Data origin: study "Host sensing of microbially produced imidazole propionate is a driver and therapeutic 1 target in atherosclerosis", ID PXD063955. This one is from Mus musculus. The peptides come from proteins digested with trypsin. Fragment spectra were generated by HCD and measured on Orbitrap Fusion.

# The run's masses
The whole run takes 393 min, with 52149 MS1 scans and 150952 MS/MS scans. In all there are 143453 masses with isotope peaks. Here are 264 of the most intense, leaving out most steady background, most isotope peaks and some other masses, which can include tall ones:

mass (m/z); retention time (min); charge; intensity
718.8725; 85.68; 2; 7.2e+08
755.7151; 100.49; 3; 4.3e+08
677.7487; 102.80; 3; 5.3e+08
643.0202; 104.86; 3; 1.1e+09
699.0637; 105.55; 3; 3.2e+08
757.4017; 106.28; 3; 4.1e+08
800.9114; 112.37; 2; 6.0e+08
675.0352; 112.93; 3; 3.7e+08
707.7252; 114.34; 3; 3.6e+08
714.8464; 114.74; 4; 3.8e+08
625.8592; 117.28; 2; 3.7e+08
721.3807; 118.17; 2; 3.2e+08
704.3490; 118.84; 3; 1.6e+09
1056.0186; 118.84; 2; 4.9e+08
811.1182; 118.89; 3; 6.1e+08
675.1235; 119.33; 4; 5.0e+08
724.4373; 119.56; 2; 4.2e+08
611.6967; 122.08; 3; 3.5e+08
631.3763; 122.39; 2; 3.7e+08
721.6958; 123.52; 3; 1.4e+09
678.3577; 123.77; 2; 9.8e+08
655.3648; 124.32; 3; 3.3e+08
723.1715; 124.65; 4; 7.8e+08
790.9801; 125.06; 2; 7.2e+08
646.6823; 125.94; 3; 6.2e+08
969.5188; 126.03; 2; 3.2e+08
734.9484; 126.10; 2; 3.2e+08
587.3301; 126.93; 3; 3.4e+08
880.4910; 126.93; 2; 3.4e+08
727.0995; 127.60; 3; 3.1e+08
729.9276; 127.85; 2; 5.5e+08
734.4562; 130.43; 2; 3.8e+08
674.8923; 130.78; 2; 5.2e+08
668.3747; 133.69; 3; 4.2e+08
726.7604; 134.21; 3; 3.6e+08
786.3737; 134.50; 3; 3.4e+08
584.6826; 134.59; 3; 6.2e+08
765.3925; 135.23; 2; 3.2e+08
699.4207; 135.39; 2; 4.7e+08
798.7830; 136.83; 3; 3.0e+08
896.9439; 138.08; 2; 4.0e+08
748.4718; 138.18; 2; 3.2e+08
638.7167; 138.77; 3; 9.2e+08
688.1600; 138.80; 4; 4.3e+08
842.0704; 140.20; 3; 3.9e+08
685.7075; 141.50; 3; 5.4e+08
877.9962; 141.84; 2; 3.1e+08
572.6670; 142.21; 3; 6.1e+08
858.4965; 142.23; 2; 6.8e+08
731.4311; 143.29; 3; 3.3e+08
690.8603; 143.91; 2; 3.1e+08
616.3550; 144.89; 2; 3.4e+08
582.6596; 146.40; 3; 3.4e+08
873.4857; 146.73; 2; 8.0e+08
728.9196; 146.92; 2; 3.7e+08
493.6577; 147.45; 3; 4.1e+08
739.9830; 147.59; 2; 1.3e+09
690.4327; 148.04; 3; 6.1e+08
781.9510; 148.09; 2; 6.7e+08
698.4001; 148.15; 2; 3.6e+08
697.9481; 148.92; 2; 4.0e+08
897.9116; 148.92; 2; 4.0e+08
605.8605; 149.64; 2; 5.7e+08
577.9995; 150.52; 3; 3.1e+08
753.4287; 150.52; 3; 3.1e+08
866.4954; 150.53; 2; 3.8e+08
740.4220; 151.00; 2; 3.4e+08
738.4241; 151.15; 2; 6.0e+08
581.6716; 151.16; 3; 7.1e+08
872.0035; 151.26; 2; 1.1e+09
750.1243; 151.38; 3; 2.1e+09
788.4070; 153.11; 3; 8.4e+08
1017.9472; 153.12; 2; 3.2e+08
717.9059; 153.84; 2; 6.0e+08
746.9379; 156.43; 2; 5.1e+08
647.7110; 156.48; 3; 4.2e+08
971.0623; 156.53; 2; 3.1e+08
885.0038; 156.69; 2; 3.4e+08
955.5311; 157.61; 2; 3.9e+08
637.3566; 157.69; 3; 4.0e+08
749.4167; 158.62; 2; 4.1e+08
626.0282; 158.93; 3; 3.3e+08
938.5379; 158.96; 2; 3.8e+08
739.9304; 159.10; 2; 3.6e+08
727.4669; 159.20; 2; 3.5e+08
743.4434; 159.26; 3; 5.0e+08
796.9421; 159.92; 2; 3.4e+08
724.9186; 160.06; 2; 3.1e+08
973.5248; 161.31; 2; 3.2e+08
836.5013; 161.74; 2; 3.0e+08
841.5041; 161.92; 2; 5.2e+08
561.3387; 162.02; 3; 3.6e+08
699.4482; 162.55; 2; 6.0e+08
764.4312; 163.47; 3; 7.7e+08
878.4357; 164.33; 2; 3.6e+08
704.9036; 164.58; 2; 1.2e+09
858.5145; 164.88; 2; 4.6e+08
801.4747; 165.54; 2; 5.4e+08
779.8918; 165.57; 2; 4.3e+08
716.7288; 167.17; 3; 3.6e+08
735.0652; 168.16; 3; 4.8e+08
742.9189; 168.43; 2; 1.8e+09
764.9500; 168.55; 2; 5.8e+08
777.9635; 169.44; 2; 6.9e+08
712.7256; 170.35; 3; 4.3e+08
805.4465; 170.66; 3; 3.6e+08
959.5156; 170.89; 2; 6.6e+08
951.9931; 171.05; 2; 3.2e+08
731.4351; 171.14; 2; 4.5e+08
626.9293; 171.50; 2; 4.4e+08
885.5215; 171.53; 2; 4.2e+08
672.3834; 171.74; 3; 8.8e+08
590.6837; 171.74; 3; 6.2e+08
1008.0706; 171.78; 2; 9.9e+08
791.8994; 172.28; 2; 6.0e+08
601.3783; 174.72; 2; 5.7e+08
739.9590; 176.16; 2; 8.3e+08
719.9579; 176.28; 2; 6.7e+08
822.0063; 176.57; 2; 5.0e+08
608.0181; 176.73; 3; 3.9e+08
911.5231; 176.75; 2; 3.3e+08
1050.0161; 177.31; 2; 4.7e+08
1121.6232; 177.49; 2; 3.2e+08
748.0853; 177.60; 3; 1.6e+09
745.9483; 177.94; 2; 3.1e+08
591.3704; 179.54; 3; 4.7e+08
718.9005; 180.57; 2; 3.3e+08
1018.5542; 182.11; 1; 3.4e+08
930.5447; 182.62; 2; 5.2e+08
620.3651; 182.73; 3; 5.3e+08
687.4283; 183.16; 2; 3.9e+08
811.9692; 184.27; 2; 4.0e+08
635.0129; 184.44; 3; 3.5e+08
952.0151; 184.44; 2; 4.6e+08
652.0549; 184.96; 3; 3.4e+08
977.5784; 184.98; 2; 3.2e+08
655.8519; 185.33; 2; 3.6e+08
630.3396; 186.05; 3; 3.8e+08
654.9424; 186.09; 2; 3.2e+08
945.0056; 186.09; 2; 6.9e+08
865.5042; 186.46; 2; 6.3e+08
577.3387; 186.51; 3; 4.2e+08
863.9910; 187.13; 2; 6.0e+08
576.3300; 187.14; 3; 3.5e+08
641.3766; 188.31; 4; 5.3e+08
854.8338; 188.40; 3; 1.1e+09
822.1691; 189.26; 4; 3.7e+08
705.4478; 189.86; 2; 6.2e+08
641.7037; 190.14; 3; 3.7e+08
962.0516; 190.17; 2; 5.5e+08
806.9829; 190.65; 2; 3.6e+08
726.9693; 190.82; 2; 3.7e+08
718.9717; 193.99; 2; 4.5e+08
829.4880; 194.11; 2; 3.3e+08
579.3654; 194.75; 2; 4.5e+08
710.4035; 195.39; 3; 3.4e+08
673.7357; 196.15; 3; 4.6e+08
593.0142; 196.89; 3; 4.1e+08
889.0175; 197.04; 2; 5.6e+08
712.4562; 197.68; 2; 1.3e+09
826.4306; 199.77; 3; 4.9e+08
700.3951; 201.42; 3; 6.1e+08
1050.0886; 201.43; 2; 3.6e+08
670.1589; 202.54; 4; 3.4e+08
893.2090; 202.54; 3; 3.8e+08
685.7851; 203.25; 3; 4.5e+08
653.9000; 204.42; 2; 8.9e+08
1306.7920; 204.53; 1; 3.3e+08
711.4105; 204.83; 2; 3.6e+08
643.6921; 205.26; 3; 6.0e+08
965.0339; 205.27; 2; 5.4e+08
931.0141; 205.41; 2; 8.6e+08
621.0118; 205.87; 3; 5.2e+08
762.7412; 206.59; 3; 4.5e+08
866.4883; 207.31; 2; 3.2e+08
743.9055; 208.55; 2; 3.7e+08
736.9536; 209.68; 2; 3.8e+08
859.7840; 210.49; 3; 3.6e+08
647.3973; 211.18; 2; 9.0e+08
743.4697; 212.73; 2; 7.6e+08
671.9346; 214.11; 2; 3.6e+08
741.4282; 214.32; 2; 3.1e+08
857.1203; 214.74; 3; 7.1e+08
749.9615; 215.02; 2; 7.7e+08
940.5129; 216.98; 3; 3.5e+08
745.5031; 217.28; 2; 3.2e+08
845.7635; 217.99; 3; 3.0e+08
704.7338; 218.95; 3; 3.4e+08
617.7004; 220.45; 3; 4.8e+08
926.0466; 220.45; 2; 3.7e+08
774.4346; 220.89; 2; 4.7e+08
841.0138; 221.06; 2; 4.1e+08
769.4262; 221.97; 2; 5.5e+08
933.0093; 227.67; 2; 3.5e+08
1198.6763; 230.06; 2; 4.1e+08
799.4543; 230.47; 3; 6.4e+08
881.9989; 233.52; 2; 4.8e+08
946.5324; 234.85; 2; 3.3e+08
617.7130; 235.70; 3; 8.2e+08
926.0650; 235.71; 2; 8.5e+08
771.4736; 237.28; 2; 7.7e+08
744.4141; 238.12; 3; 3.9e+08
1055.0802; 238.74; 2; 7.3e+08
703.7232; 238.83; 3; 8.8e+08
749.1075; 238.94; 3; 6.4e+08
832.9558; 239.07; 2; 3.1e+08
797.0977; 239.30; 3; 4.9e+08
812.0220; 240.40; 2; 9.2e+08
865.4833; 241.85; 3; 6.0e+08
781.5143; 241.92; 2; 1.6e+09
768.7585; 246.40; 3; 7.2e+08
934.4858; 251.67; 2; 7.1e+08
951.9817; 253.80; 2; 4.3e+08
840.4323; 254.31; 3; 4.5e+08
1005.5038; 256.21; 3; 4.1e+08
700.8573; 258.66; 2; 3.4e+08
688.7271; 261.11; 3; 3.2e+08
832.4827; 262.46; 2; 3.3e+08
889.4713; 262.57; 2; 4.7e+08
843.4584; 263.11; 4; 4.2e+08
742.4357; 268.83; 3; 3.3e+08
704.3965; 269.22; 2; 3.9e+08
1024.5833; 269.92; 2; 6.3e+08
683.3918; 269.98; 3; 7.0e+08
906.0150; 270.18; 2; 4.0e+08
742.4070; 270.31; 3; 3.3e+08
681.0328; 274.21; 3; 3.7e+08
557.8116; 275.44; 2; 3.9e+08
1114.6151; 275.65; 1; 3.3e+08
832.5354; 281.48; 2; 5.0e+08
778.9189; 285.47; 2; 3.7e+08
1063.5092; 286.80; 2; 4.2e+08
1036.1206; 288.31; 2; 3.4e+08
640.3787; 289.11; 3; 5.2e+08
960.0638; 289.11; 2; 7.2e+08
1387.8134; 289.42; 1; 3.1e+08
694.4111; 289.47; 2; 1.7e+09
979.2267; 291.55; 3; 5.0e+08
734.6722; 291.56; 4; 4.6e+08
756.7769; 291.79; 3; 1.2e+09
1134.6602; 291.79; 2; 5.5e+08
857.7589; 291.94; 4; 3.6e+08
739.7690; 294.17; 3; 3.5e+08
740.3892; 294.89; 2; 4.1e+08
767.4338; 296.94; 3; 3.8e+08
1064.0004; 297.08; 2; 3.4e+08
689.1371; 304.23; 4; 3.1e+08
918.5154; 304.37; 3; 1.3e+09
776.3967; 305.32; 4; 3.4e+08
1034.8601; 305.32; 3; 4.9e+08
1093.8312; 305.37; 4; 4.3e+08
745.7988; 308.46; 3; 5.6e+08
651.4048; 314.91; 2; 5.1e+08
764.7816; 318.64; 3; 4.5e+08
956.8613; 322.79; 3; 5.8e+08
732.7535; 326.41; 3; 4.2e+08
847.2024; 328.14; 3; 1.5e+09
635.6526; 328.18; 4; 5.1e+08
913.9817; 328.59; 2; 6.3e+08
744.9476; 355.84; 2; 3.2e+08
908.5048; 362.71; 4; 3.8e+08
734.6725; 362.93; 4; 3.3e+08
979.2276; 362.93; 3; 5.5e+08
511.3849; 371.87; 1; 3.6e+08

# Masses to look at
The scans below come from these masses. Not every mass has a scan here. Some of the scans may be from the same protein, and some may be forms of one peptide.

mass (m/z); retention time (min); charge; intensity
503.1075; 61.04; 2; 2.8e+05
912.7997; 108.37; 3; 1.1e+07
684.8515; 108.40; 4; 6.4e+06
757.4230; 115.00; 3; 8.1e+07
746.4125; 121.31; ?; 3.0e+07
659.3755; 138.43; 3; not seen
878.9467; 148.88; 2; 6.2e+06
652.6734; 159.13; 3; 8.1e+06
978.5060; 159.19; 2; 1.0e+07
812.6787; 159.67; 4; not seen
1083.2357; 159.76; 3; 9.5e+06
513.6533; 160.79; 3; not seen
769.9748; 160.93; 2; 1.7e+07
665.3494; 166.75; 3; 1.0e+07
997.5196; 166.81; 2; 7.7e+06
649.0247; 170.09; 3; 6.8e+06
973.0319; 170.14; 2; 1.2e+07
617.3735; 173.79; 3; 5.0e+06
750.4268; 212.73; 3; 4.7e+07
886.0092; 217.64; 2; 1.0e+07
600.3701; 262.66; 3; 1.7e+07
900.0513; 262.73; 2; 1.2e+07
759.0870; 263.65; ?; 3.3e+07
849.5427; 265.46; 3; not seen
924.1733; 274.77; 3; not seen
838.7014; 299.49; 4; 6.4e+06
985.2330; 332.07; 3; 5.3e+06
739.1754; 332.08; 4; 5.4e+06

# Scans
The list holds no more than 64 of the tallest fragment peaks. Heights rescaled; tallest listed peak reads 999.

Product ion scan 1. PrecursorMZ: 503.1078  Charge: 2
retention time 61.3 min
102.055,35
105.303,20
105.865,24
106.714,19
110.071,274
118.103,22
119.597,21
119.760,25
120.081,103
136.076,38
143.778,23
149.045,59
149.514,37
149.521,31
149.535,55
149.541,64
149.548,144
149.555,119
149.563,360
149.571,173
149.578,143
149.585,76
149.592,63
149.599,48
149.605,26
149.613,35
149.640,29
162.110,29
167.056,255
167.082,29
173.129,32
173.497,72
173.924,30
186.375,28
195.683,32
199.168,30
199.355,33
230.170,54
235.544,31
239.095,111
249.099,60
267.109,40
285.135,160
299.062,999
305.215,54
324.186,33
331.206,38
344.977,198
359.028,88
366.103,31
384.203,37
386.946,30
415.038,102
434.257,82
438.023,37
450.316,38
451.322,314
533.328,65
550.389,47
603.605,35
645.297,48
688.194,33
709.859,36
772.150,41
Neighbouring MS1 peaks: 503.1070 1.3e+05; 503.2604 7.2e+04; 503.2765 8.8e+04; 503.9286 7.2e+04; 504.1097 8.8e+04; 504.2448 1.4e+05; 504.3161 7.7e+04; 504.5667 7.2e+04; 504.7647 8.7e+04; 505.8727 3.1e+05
Call: no reliable match

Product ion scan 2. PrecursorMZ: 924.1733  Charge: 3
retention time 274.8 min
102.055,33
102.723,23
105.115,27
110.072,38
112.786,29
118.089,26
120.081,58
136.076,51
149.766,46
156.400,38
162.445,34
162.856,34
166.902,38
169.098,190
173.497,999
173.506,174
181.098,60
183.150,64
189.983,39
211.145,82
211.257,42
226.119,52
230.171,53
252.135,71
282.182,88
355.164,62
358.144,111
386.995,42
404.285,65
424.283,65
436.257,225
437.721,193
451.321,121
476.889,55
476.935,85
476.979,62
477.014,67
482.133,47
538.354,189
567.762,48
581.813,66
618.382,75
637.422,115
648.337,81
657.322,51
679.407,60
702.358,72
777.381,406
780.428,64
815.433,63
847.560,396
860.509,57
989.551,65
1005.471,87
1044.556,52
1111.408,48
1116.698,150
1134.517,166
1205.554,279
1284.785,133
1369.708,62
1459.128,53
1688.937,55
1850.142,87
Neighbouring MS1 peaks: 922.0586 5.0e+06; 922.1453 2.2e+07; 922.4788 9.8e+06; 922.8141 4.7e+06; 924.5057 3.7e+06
Call: [TMTpro]-MPDEPMEAPALPAPTAPIVSK[TMTpro] (confidence 99%)
Source protein: Bromodomain-containing protein 3 (Brd3, Q8K2F0)
Interpreted peaks:
mz,ion
777.381,b4
847.560,y5
1205.554,b8
436.257,b1
538.354,y2
1134.517,b7
1116.698,y8
1284.785,y10
451.321,y1
637.422,y3
358.144,int EPM
282.182,int PAL
1005.471,b6
648.337,b3
424.283,y5 2+
102.055,imm E

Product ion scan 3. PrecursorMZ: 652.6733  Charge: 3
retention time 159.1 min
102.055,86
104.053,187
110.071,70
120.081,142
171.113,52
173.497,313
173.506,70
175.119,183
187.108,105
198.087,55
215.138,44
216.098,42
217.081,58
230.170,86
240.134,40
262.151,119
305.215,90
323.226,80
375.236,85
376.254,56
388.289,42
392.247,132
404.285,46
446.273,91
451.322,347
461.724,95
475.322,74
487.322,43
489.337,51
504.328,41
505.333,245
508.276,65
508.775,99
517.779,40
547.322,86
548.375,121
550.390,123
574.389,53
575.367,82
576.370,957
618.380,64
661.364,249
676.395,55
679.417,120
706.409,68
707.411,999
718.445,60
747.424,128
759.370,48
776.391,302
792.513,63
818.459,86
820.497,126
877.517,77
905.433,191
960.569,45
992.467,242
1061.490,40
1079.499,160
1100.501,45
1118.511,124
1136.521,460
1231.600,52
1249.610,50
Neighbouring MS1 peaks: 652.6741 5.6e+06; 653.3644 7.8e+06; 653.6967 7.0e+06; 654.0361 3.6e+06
Call: [TMTpro]-SLAMLGSSEDNTALSR (confidence 99%)
Source protein: Sorting nexin-1 (Snx1, Q9WV80)
Interpreted peaks:
mz,ion
707.411,b4
576.370,b3
1136.521,y11
776.391,y7
661.364,y6
505.333,b2
992.467,y9
905.433,y8
104.053,imm M
175.119,y1
1079.499,y10
392.247,b1
820.497,b5
1118.511,y11-H2O
548.375,a3
679.417,a4
262.151,y2
446.273,y4
305.215,cleaved tag
102.055,imm E
547.322,y5
375.236,y3
877.517,b6
217.081,int SE
198.087,int NT-H2O
1231.600,y12-H2O
171.113,int LG
1249.610,y12
759.370,y7-NH3
487.322,b2-H2O
216.098,int NT
1061.490,y10-H2O

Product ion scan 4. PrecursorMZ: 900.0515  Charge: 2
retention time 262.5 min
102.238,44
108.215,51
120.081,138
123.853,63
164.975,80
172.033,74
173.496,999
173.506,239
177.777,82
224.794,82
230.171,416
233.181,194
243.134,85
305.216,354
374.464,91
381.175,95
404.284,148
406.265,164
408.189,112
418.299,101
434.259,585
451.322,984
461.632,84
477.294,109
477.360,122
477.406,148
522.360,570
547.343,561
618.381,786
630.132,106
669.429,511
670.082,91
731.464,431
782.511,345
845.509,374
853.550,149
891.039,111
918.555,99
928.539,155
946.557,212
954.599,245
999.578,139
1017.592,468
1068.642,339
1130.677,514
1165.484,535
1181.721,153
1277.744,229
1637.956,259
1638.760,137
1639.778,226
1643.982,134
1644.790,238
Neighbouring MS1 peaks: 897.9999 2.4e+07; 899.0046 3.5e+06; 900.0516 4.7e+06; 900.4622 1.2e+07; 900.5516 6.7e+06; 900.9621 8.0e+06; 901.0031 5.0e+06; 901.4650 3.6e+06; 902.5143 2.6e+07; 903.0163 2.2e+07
Call: [TMTpro]-ELALNTALFAK[TMTpro] (confidence 99%)
Source protein: Sorting nexin-1 (Snx1, Q9WV80)
Interpreted peaks:
mz,ion
451.322,y1
618.381,b3
434.259,b1
522.360,y2
547.343,b2
1130.677,b8
669.429,y3
1017.592,b7
731.464,b4
845.509,b5
305.216,cleaved tag
782.511,y4
1068.642,y7
954.599,y6
1277.744,b9
946.557,b6
406.265,a1
928.539,b6-H2O
1181.721,y8
853.550,y5
999.578,b7-H2O
120.081,imm F
918.555,a6

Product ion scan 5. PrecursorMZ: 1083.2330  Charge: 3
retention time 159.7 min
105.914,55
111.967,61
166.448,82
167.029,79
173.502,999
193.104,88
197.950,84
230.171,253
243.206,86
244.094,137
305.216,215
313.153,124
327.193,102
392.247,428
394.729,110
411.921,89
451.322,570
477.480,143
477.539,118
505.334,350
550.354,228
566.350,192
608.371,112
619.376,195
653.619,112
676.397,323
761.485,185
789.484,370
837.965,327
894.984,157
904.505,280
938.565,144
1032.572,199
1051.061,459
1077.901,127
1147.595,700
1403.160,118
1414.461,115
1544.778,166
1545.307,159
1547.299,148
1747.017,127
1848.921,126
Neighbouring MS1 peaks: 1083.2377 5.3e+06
Call: [TMTpro]-SIGGGIDQDPSQNPFSEDK[TMTpro]TDK[TMTpro] (confidence 99%)
Source protein: Tax1-binding protein 3 (Tax1bp3, Q9DBG9)
Interpreted peaks:
mz,ion
1147.595,b9
451.322,y1
1051.061,y13 2+
392.247,b1
789.484,b6
505.334,b2
837.965,y9 2+
676.397,b5
904.505,b7
550.354,y4 2+
305.216,cleaved tag
1032.572,b8
619.376,b4
566.350,y2
761.485,a6
894.984,y10 2+
244.094,int DQ
313.153,int PSQ

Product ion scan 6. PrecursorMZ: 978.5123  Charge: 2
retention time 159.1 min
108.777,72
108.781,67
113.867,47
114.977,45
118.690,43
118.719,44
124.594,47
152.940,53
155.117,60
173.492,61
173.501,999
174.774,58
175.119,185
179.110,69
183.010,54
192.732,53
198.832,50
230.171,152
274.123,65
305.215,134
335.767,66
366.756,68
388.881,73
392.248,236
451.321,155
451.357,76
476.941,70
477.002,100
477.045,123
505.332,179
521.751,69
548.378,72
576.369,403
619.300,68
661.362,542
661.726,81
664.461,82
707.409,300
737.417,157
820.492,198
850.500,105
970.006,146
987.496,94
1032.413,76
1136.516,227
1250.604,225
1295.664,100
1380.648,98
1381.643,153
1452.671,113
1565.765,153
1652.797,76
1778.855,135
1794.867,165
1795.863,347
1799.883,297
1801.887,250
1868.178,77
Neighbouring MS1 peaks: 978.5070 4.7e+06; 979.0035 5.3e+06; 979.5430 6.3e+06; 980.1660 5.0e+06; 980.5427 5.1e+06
Same neutral mass as scan 3, at another charge and at about the same time. The peaks in common include scan 3's b1, b2, b3, b4, b5, y1, y6 and y11.
Call: [TMTpro]-SLAMLGSSEDNTALSR (confidence 90%)
Source protein: Sorting nexin-1 (Snx1, Q9WV80)
Interpreted peaks:
mz,ion
661.362,y6
576.369,b3
707.409,b4
392.248,b1
1136.516,y11
820.492,b5
175.119,y1
505.332,b2
1381.643,y13 13C
970.006,precursor-NH3 2+
305.215,cleaved tag
1295.664,b10
1380.648,y13
548.378,a3

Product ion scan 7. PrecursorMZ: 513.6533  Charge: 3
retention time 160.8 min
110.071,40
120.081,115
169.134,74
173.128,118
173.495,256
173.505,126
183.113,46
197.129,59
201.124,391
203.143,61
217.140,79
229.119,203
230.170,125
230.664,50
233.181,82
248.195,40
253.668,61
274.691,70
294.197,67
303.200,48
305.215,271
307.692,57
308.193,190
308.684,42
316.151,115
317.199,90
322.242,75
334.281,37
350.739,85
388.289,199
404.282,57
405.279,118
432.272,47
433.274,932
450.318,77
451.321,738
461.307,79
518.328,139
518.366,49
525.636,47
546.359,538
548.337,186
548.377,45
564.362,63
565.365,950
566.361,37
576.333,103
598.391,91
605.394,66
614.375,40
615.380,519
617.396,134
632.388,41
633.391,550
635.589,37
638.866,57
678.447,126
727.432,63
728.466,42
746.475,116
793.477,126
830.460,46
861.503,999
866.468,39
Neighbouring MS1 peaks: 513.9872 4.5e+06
Call: [TMTpro]-QLSLDINK[TMTpro] (confidence 99%)
Source protein: Bromodomain-containing protein 2 (Brd2, Q7JJ13) (or a close relative)
Interpreted peaks:
mz,ion
861.503,b5
565.365,y2
433.274,b1
451.321,y1
633.391,b3
546.359,b2
615.380,b3-H2O
201.124,int LS
305.215,cleaved tag
229.119,int LD
548.337,y2-NH3
678.447,y3
793.477,y4
405.279,a1
173.128,int LS-CO
746.475,b4
316.151,int SLD
605.394,a3
518.366,a2
183.113,int LS-H2O
728.466,b4-H2O

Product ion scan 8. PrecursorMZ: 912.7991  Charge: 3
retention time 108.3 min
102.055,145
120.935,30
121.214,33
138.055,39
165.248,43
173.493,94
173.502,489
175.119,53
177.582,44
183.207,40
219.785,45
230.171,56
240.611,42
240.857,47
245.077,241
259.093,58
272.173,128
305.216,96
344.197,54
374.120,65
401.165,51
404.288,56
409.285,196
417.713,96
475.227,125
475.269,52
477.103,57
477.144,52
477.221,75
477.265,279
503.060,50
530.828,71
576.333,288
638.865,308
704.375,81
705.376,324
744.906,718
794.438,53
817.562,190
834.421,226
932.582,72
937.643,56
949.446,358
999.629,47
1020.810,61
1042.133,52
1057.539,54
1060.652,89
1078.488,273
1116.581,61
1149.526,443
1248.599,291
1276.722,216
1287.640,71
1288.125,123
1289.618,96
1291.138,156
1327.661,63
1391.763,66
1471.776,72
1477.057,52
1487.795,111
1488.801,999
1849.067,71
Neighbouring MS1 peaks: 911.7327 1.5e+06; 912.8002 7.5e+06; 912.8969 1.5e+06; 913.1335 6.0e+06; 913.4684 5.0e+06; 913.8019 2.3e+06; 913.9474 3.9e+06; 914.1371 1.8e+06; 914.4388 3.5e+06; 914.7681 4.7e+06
Call: [TMTpro]-GDVEEDEAVPDSEQDIK[TMTpro]PR (confidence 99%)
Source protein: Transportin-2 (Tnpo2, Q99LG2)
Interpreted peaks:
mz,ion
1488.801,y10
744.906,y10 2+
1149.526,b8
949.446,b6
705.376,b4
638.865,y8 2+
1248.599,b9
576.333,b3
477.265,b2
1078.488,b7
245.077,int ED
834.421,b5
1276.722,y8
409.285,y4 2+
817.562,y4
102.055,imm E
272.173,y2
305.216,cleaved tag
1060.652,y6
932.582,y5
1471.776,y10-NH3
530.828,y6 2+
374.120,int EED
259.093,int EE
175.119,y1
794.438,y11 2+

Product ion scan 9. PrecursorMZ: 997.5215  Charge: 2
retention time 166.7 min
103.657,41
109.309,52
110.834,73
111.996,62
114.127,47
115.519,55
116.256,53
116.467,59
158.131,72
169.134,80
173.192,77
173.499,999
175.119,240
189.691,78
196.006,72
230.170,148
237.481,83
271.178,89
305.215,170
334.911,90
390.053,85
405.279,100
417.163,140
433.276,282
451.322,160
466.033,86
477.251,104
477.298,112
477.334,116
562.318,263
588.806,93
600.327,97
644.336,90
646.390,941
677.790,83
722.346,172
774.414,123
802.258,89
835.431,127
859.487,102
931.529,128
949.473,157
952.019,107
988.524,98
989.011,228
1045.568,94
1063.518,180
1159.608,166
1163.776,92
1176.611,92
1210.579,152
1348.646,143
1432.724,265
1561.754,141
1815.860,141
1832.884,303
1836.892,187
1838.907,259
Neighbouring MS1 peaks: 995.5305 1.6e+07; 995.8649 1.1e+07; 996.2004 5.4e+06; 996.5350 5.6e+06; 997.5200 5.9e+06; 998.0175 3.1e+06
Call: [TMTpro]-QEC[Carbamidomethyl]LNNIGDASSLIR (confidence 99%)
Source protein: Transportin-2 (Tnpo2, Q99LG2)
Interpreted peaks:
mz,ion
646.390,y6
433.276,b1
1432.724,y13
562.318,b2
175.119,y1
989.011,precursor-NH3 2+
1063.518,b6
722.346,b3
305.215,cleaved tag
1159.608,y11
949.473,b5
1348.646,b9
1561.754,y14
931.529,y9
835.431,b4
405.279,a1
988.524,precursor-H2O 2+
1045.568,y10
1176.611,b7
271.178,y2-NH3

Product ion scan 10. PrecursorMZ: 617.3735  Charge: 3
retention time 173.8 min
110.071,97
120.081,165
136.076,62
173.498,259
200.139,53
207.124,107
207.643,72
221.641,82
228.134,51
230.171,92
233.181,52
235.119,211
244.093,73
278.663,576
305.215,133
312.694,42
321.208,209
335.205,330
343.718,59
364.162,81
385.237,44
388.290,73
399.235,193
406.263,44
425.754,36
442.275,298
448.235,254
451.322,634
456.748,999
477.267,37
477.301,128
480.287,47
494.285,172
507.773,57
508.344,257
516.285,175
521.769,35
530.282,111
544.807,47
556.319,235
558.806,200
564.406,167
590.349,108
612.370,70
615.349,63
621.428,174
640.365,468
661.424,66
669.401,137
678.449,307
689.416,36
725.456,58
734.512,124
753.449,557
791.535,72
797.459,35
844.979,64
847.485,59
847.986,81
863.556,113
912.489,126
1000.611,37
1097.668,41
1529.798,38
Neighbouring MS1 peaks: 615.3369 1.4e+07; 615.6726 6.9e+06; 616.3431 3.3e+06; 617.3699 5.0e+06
Call: [TMTpro]-TAYLPHELLGK[TMTpro] (confidence 99%)
Source protein: Small ribosomal subunit protein mS29 (Dap3, Q9ER88)
Interpreted peaks:
mz,ion
451.322,y1
753.449,b4
640.365,b3
508.344,y2
558.806,b7 2+
621.428,y3
494.285,b6 2+
305.215,cleaved tag
477.301,b2
734.512,y4
863.556,y5
110.071,imm H
364.162,int PHE
612.370,a3
615.349,b8 2+
136.076,imm Y
725.456,a4
406.263,b1
1097.668,y7
1000.611,y6
Likely also present: [TMTpro]-HNLQDFINIK[TMTpro] (3+), giving b2 556.319, y2 564.406, b3 669.401, y3 678.449, y4 791.535, b4 797.459, b5 912.489

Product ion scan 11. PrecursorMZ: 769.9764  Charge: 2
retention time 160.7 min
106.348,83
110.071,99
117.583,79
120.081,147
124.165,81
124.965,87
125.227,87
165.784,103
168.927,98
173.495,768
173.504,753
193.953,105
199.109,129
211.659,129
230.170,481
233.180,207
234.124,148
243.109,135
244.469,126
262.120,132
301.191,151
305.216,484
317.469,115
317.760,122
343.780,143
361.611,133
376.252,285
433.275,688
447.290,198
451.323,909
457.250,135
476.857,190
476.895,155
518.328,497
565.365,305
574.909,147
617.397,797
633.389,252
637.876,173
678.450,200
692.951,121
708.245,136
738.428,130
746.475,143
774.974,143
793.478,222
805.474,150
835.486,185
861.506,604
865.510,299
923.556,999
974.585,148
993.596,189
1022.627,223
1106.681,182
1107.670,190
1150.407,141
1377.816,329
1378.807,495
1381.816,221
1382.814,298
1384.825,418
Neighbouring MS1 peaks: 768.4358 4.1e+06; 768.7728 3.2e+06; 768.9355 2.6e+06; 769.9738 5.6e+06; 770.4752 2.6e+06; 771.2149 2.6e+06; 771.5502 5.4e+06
The same neutral mass as scan 7, in a different charge state and at about the same time. Shared peaks include that scan's b1, b3, b4, b5, y1, y2, y3 and y4.
Call: [TMTpro]-QLSLDINK[TMTpro] (confidence 99%)
Source protein: Bromodomain-containing protein 2 (Brd2, Q7JJ13) (or a close relative)
Interpreted peaks:
mz,ion
451.323,y1
433.275,b1
861.506,b5
305.216,cleaved tag
565.365,y2
633.389,b3
793.478,y4
678.450,y3
993.596,y6
1106.681,y7
974.585,b6
746.475,b4

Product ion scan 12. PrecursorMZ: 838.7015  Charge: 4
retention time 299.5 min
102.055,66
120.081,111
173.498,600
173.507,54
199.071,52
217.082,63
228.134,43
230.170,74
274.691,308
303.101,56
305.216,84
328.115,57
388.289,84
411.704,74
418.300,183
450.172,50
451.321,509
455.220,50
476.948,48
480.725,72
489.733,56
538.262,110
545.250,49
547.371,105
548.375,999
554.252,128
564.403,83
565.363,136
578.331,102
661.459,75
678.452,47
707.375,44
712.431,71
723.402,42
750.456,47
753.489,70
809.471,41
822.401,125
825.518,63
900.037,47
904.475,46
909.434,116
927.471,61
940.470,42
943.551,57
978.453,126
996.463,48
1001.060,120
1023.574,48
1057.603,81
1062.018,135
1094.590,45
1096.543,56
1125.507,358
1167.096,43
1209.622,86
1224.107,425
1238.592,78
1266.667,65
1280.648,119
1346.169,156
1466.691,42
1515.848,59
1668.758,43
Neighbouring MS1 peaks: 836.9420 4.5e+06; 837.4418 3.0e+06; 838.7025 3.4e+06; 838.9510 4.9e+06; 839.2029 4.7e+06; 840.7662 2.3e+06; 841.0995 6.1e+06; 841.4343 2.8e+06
Call: [TMTpro]-IC[Carbamidomethyl]EDSSELLDSDALNRPLNIMIPK[TMTpro] (confidence 99%)
Source protein: Transportin-2 (Tnpo2, Q99LG2)
Interpreted peaks:
mz,ion
548.375,y2
451.321,y1
1224.107,b19 2+
1125.507,b7
274.691,y2 2+
418.300,b1
1346.169,b21 2+
1062.018,b16 2+
978.453,b6-H2O
822.401,b4
1001.060,y15 2+
1280.648,b20 2+
909.434,b5
578.331,b2
305.216,cleaved tag
1057.603,y16 2+
1238.592,b8
661.459,y3
102.055,imm E
217.082,int SE
943.551,y14 2+
199.071,int SE-H2O
996.463,b6
900.037,y13 2+
750.456,y10 2+
707.375,b3
228.134,int LN
1668.758,b12
1167.096,b18 2+
1466.691,b10

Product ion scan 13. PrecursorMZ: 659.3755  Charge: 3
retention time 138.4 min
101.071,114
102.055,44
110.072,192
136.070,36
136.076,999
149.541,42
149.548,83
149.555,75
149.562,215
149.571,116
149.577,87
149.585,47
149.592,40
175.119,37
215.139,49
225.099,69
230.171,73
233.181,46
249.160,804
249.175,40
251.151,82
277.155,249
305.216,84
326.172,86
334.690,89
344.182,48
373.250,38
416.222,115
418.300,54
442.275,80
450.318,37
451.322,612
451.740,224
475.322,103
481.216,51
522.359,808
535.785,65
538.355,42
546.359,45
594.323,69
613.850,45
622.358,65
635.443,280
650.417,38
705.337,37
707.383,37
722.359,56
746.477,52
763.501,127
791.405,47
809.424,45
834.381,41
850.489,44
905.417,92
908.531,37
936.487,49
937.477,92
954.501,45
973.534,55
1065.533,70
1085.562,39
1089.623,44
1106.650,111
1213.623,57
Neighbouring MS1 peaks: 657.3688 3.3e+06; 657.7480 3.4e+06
Call: YLETLLHSQQQLAK[TMTpro] (confidence 99%)
Source protein: Sorting nexin-1 (Snx1, Q9WV80)
Interpreted peaks:
mz,ion
136.076,imm Y
522.359,y2
249.160,a2
451.322,y1
635.443,y3
277.155,b2
110.072,imm H
763.501,y4
101.071,imm Q
1106.650,y7
326.172,int LET-H2O
305.216,cleaved tag
251.151,int LH
225.099,int HS
622.358,y8 2+
1213.623,b10
746.477,y4-NH3
481.216,int HSQQ
215.139,int TL
344.182,int LET
613.850,y8-NH3 2+
1089.623,y7-NH3
850.489,y12 2+
102.055,imm E
1085.562,b9

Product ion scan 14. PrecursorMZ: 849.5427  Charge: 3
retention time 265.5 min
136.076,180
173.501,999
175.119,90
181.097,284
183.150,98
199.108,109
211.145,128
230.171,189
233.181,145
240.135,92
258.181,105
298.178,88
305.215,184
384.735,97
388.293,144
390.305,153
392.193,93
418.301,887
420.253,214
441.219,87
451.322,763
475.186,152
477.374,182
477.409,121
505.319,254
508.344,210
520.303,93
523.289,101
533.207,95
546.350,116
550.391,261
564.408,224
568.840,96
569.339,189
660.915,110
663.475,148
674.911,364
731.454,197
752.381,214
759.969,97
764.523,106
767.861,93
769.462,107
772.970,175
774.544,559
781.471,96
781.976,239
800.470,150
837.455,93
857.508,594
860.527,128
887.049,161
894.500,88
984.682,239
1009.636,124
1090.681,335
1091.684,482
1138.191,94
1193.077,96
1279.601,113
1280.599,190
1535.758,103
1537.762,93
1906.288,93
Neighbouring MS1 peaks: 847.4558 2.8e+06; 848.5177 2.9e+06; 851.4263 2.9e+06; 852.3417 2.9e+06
Call: [TMTpro]-SQGK[TMTpro]PIELTPLPLLK[TMTpro] (confidence 99%)
Source protein: Serine/threonine-protein phosphatase 2A 56 kDa regulatory subunit epsilon isoform (Ppp2r5e, Q61151)
Interpreted peaks:
mz,ion
451.322,y1
774.544,y4
674.911,b7 2+
505.319,b4 2+
984.682,y6
781.976,b9 2+
564.408,y2
731.454,b8 2+
305.215,cleaved tag
772.970,b9-H2O 2+
887.049,b11 2+
1009.636,b4
520.303,b2
Likely also present: [TMTpro]-IPPSSAPTVLSVPAGTTIVK[TMTpro] (3+), giving y2 550.391, y3 663.475, y4 764.523, b6 857.508, y8 1090.681

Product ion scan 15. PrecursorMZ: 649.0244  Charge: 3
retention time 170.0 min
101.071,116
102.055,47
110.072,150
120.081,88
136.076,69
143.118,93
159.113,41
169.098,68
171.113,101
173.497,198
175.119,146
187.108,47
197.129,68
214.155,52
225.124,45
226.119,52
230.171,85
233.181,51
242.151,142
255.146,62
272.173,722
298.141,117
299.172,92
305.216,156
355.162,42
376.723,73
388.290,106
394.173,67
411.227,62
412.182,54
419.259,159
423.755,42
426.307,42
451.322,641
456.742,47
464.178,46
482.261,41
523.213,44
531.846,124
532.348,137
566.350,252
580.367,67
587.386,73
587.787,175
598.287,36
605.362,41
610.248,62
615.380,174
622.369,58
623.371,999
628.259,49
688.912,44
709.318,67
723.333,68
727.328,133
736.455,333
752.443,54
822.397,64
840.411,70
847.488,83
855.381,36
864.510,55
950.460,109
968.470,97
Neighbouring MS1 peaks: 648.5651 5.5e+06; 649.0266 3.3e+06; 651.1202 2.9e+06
Call: VSEGGPAEIAGLQIGDK[TMTpro] (confidence 99%)
Source protein: Tax1-binding protein 3 (Tax1bp3, Q9DBG9)
Interpreted peaks:
mz,ion
623.371,y3
451.322,y1
736.455,y4
566.350,y2
305.216,cleaved tag
242.151,int LQ
727.328,b8
298.141,b3-H2O
101.071,imm Q
950.460,b11-H2O
171.113,int GL
968.470,b11
143.118,int GL-CO
299.172,int GLQ
847.488,y5-NH3
840.411,b9
169.098,b2-H2O
709.318,b8-H2O
822.397,b9-H2O
411.227,int PAEI
864.510,y5
412.182,b5-H2O
226.119,int GPA
214.155,int LQ-CO
187.108,b2
102.055,imm E
423.755,y5-H2O 2+
355.162,b4-H2O
482.261,int PAEIA
605.362,y3-H2O
159.113,a2
598.287,b7

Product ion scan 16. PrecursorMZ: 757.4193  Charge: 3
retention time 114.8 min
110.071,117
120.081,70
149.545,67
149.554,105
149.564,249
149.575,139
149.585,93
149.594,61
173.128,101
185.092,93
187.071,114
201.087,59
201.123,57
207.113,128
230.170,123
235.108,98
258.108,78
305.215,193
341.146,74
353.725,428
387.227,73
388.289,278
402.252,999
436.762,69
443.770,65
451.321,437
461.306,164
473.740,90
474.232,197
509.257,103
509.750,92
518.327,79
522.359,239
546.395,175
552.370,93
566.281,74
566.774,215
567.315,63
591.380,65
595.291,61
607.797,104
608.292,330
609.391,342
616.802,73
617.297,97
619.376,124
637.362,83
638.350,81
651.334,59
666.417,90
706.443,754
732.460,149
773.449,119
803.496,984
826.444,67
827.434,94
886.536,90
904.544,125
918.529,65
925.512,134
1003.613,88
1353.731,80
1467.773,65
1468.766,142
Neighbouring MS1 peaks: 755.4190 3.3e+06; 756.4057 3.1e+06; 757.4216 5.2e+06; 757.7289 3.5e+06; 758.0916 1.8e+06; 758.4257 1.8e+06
Call: unidentified

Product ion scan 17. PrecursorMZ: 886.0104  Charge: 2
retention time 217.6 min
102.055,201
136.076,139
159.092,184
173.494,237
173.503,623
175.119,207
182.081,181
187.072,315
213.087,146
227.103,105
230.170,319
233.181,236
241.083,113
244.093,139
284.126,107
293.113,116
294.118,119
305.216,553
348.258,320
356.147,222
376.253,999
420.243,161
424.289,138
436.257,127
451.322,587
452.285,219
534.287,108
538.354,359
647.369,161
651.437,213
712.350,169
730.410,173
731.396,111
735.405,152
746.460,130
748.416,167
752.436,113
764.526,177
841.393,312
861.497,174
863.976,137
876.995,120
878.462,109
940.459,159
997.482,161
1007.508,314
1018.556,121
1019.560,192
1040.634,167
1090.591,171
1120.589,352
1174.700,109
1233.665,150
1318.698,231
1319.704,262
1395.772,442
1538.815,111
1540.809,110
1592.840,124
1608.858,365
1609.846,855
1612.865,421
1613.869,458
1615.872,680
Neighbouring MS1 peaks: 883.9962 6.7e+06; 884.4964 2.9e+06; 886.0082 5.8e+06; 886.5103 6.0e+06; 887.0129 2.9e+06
Call: [TMTpro]-APEEFELLSK[TMTpro] (confidence 99%)
Source protein: Trimethyllysine dioxygenase, mitochondrial (Tmlhe, Q91ZE0)
Interpreted peaks:
mz,ion
376.253,b1
451.322,y1
305.216,cleaved tag
1395.772,y9
538.354,y2
1120.589,b7
348.258,a1
1007.508,b6
356.147,int PEE
651.437,y3
102.055,imm E
764.526,y4
1040.634,y6
1233.665,b8
731.396,b4
878.462,b5

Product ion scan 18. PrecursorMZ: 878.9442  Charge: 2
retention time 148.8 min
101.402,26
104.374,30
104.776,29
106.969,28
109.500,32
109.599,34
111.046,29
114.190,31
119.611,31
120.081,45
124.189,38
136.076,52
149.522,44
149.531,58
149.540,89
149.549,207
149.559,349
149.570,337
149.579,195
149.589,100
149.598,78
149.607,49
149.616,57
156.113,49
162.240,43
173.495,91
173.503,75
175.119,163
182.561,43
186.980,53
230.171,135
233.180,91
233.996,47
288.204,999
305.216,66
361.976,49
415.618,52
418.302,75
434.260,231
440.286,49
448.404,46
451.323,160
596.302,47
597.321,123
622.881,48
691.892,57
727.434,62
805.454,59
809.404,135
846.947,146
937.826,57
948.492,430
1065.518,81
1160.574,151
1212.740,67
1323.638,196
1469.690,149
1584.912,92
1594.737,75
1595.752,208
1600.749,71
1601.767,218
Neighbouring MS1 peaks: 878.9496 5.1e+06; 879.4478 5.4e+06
Call: [TMTpro]-EYPDAQGFAADIR (confidence 99%)
Source protein: Bromodomain-containing protein 3 (Brd3, Q8K2F0)
Interpreted peaks:
mz,ion
288.204,y2
948.492,y9
434.260,b1
1323.638,y12
175.119,y1
1160.574,y11
1469.690,b11
809.404,b4
597.321,b2
1065.518,b7
305.216,cleaved tag
136.076,imm Y
120.081,imm F

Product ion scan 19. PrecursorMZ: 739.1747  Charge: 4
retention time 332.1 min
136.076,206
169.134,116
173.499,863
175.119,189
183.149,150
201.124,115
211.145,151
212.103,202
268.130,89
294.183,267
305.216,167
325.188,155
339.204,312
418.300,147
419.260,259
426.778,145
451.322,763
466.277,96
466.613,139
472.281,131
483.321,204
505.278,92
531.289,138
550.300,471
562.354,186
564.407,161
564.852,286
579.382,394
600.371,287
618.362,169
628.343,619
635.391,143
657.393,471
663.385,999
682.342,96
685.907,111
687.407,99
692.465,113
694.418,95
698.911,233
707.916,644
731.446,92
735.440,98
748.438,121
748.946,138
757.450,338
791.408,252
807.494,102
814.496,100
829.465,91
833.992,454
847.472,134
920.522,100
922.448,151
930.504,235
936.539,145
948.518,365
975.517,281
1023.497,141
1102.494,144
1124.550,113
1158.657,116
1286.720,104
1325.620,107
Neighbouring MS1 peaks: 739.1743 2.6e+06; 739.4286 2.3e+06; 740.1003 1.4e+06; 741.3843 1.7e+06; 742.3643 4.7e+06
Call: [TMTpro]-NMLPSTPLQPPVPNLLEDIQK[TMTpro] isolated at M+1 (confidence 99%)
Source protein: Protein transport protein Sec24A (Sec24a, Q3U2P1)
Interpreted peaks:
mz,ion
663.385,b3
451.322,y1
550.300,b2
833.992,y12 2+
579.382,y2
948.518,b6
339.204,int PLQ
294.183,int PPV
419.260,b1
930.504,b6-H2O
562.354,y2-NH3
618.362,int PPVPNL
305.216,cleaved tag
325.188,int PNL
936.539,y5
635.391,a3
847.472,b5
1158.657,b8
692.465,y3
1286.720,b9
807.494,y4
920.522,a6
687.407,y9 2+
682.342,int PNLLED
505.278,int PPVPN
829.465,b5-H2O

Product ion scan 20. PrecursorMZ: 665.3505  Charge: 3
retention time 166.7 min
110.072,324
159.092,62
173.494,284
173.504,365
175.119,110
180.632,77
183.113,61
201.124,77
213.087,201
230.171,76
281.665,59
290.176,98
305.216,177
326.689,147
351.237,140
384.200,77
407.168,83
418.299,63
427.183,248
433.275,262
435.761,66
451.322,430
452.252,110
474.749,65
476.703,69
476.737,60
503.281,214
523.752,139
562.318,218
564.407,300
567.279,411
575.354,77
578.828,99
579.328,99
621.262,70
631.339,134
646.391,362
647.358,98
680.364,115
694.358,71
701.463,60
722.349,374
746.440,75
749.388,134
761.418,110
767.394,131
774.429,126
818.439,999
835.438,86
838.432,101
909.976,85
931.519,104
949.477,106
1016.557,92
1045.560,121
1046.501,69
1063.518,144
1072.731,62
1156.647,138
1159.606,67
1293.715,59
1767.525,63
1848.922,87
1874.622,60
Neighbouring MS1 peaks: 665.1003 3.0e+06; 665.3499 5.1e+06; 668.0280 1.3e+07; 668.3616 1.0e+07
Same neutral mass as scan 9, at another charge and at about the same time. The peaks in common include that scan's b4, b5, b6, y1, y6, y9, y10 and y11.
Call: [TMTpro]-QEC[Carbamidomethyl]LNNIGDASSLIR (confidence 99%)
Source protein: Transportin-2 (Tnpo2, Q99LG2)
Interpreted peaks:
mz,ion
818.439,y8
722.349,b3
646.391,y6
433.275,b1
562.318,b2
305.216,cleaved tag
1063.518,b6
1045.560,y10
175.119,y1
761.418,y7
949.477,b5
931.519,y9
835.438,b4
575.354,y5
694.358,a3
1046.501,b6-NH3
1159.606,y11
Likely also present: [TMTpro]-M[Oxidation]DISAPDVDVHGPDWHLK[TMTpro] (4+), giving y1 451.322, y2 564.407, b2 567.279, b3 680.364, y3 701.463, b4 767.394, b5 838.432, y7 1156.647, y8 1293.715

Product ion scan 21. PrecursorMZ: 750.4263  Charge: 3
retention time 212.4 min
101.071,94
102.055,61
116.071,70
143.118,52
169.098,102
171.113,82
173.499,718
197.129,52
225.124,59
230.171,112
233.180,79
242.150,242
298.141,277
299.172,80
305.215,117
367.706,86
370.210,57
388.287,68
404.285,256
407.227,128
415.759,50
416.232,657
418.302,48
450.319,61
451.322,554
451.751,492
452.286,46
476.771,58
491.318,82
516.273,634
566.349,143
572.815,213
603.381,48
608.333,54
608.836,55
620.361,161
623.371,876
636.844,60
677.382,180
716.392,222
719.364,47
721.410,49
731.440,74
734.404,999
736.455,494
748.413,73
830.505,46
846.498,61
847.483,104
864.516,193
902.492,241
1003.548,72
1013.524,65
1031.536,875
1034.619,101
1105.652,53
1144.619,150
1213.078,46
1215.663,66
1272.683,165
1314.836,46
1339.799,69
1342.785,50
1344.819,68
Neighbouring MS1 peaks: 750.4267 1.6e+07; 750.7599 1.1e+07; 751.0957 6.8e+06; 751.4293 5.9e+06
Compared with scan 15, the neutral mass is about 304.21 Da heavier. The peaks in common include scan 15's y1, y2, y3, y4 and y5. Shifted by that mass: that scan's b2 to 491.318, b7 to 902.492, b8 to 1031.536, b9 to 1144.619, b11 to 1272.683.
Call: [TMTpro]-VSEGGPAEIAGLQIGDK[TMTpro] (confidence 99%)
Source protein: Tax1-binding protein 3 (Tax1bp3, Q9DBG9)
Interpreted peaks:
mz,ion
734.404,b5
623.371,y3
1031.536,b8
451.322,y1
736.455,y4
298.141,int PAE
404.285,b1
242.150,int LQ
902.492,b7
716.392,b5-H2O
864.516,y5
677.382,b4
1272.683,b11
620.361,b3
1144.619,b9
566.349,y2
305.215,cleaved tag
847.483,y5-NH3
169.098,int PA
1034.619,y7
101.071,imm Q
491.318,b2
171.113,int GL
299.172,int GLQ
1003.548,a8
1215.663,b10
1013.524,b8-H2O
102.055,imm E
846.498,y5-H2O
370.210,int AGLQ
1105.652,y8
143.118,int GL-CO

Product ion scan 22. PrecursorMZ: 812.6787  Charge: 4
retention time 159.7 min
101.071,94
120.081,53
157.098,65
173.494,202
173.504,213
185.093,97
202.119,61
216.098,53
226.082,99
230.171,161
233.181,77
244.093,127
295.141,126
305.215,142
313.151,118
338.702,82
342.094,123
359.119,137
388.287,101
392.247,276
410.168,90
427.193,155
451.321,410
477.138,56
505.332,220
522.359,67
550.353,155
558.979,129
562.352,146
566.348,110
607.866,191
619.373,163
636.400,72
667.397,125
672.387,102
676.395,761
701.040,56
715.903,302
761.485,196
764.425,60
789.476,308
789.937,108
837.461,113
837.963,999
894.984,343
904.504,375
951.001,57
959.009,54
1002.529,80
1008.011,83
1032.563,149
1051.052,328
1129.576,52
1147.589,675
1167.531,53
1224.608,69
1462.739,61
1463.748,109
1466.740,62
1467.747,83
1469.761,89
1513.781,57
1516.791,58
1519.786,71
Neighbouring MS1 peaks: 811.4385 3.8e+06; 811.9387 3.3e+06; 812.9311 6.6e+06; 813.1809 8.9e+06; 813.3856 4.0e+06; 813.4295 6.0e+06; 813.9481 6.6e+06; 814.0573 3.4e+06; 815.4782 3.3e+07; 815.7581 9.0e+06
Same neutral mass as scan 5, in a different charge state and at about the same time. Shared peaks include that scan's b8, b9, y1, y2, y4 2+, y9 2+, y10 2+ and y13 2+.
Call: [TMTpro]-SIGGGIDQDPSQNPFSEDK[TMTpro]TDK[TMTpro] (confidence 99%)
Source protein: Tax1-binding protein 3 (Tax1bp3, Q9DBG9)
Interpreted peaks:
mz,ion
837.963,y9 2+
676.395,b5
1147.589,b9
451.321,y1
904.504,b7
894.984,y10 2+
1051.052,y13 2+
789.476,b6
715.903,y7 2+
392.247,b1
505.332,b2
761.485,a6
607.866,y5 2+
619.373,b4
550.353,y4 2+
427.193,int PSQN
1032.563,b8
562.352,b3
305.215,cleaved tag
359.119,int DQD
558.979,y9 3+
244.093,int DQ
295.141,int PSQ-H2O
667.397,y3
313.151,int PSQ
566.348,y2
672.387,y6 2+
185.093,int PS
101.071,imm Q
1002.529,y12 2+
157.098,int PS-CO
701.040,y13 3+
959.009,y11 2+
216.098,int SQ
120.081,imm F
1129.576,b9-H2O

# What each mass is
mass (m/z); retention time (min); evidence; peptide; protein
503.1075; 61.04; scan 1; not assigned; -
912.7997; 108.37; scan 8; [TMTpro]-GDVEEDEAVPDSEQDIK[TMTpro]PR; Tnpo2
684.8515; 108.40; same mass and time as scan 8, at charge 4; [TMTpro]-GDVEEDEAVPDSEQDIK[TMTpro]PR; Tnpo2
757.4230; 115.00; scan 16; not assigned; -
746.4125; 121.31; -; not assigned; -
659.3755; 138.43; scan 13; YLETLLHSQQQLAK[TMTpro]; Snx1
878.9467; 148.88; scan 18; [TMTpro]-EYPDAQGFAADIR; Brd3
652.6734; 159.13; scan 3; [TMTpro]-SLAMLGSSEDNTALSR; Snx1
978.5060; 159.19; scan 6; [TMTpro]-SLAMLGSSEDNTALSR; Snx1
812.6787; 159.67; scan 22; [TMTpro]-SIGGGIDQDPSQNPFSEDK[TMTpro]TDK[TMTpro]; Tax1bp3
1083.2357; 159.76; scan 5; [TMTpro]-SIGGGIDQDPSQNPFSEDK[TMTpro]TDK[TMTpro]; Tax1bp3
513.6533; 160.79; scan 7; [TMTpro]-QLSLDINK[TMTpro]; Brd2 (or a close relative)
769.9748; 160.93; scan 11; [TMTpro]-QLSLDINK[TMTpro]; Brd2 (or a close relative)
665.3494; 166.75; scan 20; [TMTpro]-QEC[Carbamidomethyl]LNNIGDASSLIR; Tnpo2
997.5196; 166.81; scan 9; [TMTpro]-QEC[Carbamidomethyl]LNNIGDASSLIR; Tnpo2
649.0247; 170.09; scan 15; VSEGGPAEIAGLQIGDK[TMTpro]; Tax1bp3
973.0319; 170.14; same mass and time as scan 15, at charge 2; VSEGGPAEIAGLQIGDK[TMTpro]; Tax1bp3
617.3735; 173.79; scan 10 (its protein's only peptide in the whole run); [TMTpro]-TAYLPHELLGK[TMTpro]; Dap3 (rests on one peptide)
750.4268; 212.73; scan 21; [TMTpro]-VSEGGPAEIAGLQIGDK[TMTpro]; Tax1bp3
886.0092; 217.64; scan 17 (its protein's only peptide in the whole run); [TMTpro]-APEEFELLSK[TMTpro]; Tmlhe (rests on one peptide)
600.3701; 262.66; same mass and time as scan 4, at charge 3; [TMTpro]-ELALNTALFAK[TMTpro]; Snx1
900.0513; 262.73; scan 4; [TMTpro]-ELALNTALFAK[TMTpro]; Snx1
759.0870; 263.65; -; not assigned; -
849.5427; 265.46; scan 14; [TMTpro]-SQGK[TMTpro]PIELTPLPLLK[TMTpro]; Ppp2r5e
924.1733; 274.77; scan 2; [TMTpro]-MPDEPMEAPALPAPTAPIVSK[TMTpro]; Brd3
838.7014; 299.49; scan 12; [TMTpro]-IC[Carbamidomethyl]EDSSELLDSDALNRPLNIMIPK[TMTpro]; Tnpo2
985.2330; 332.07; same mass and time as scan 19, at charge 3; [TMTpro]-NMLPSTPLQPPVPNLLEDIQK[TMTpro] isolated at M+1; Sec24a
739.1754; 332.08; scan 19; [TMTpro]-NMLPSTPLQPPVPNLLEDIQK[TMTpro] isolated at M+1; Sec24a

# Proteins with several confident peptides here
- Scans 2 and 18: 2 peptides of Bromodomain-containing protein 3 (Brd3, Q8K2F0). These scans cover residues 368-380 and 414-434 of its 726 residues.
- Scans 3, 4, 6 and 13: 3 peptides of Sorting nexin-1 (Snx1, Q9WV80). These scans cover residues 339-365 and 496-509 of its 522 residues.
- Scans 5, 15, 21 and 22: 2 peptides of Tax1-binding protein 3 (Tax1bp3, Q9DBG9). These scans cover residues 32-53 and 60-76 of its 124 residues.
- Scans 8, 9, 12 and 20: 3 peptides of Transportin-2 (Tnpo2, Q99LG2). These scans cover residues 91-105, 153-176 and 318-336 of its 887 residues.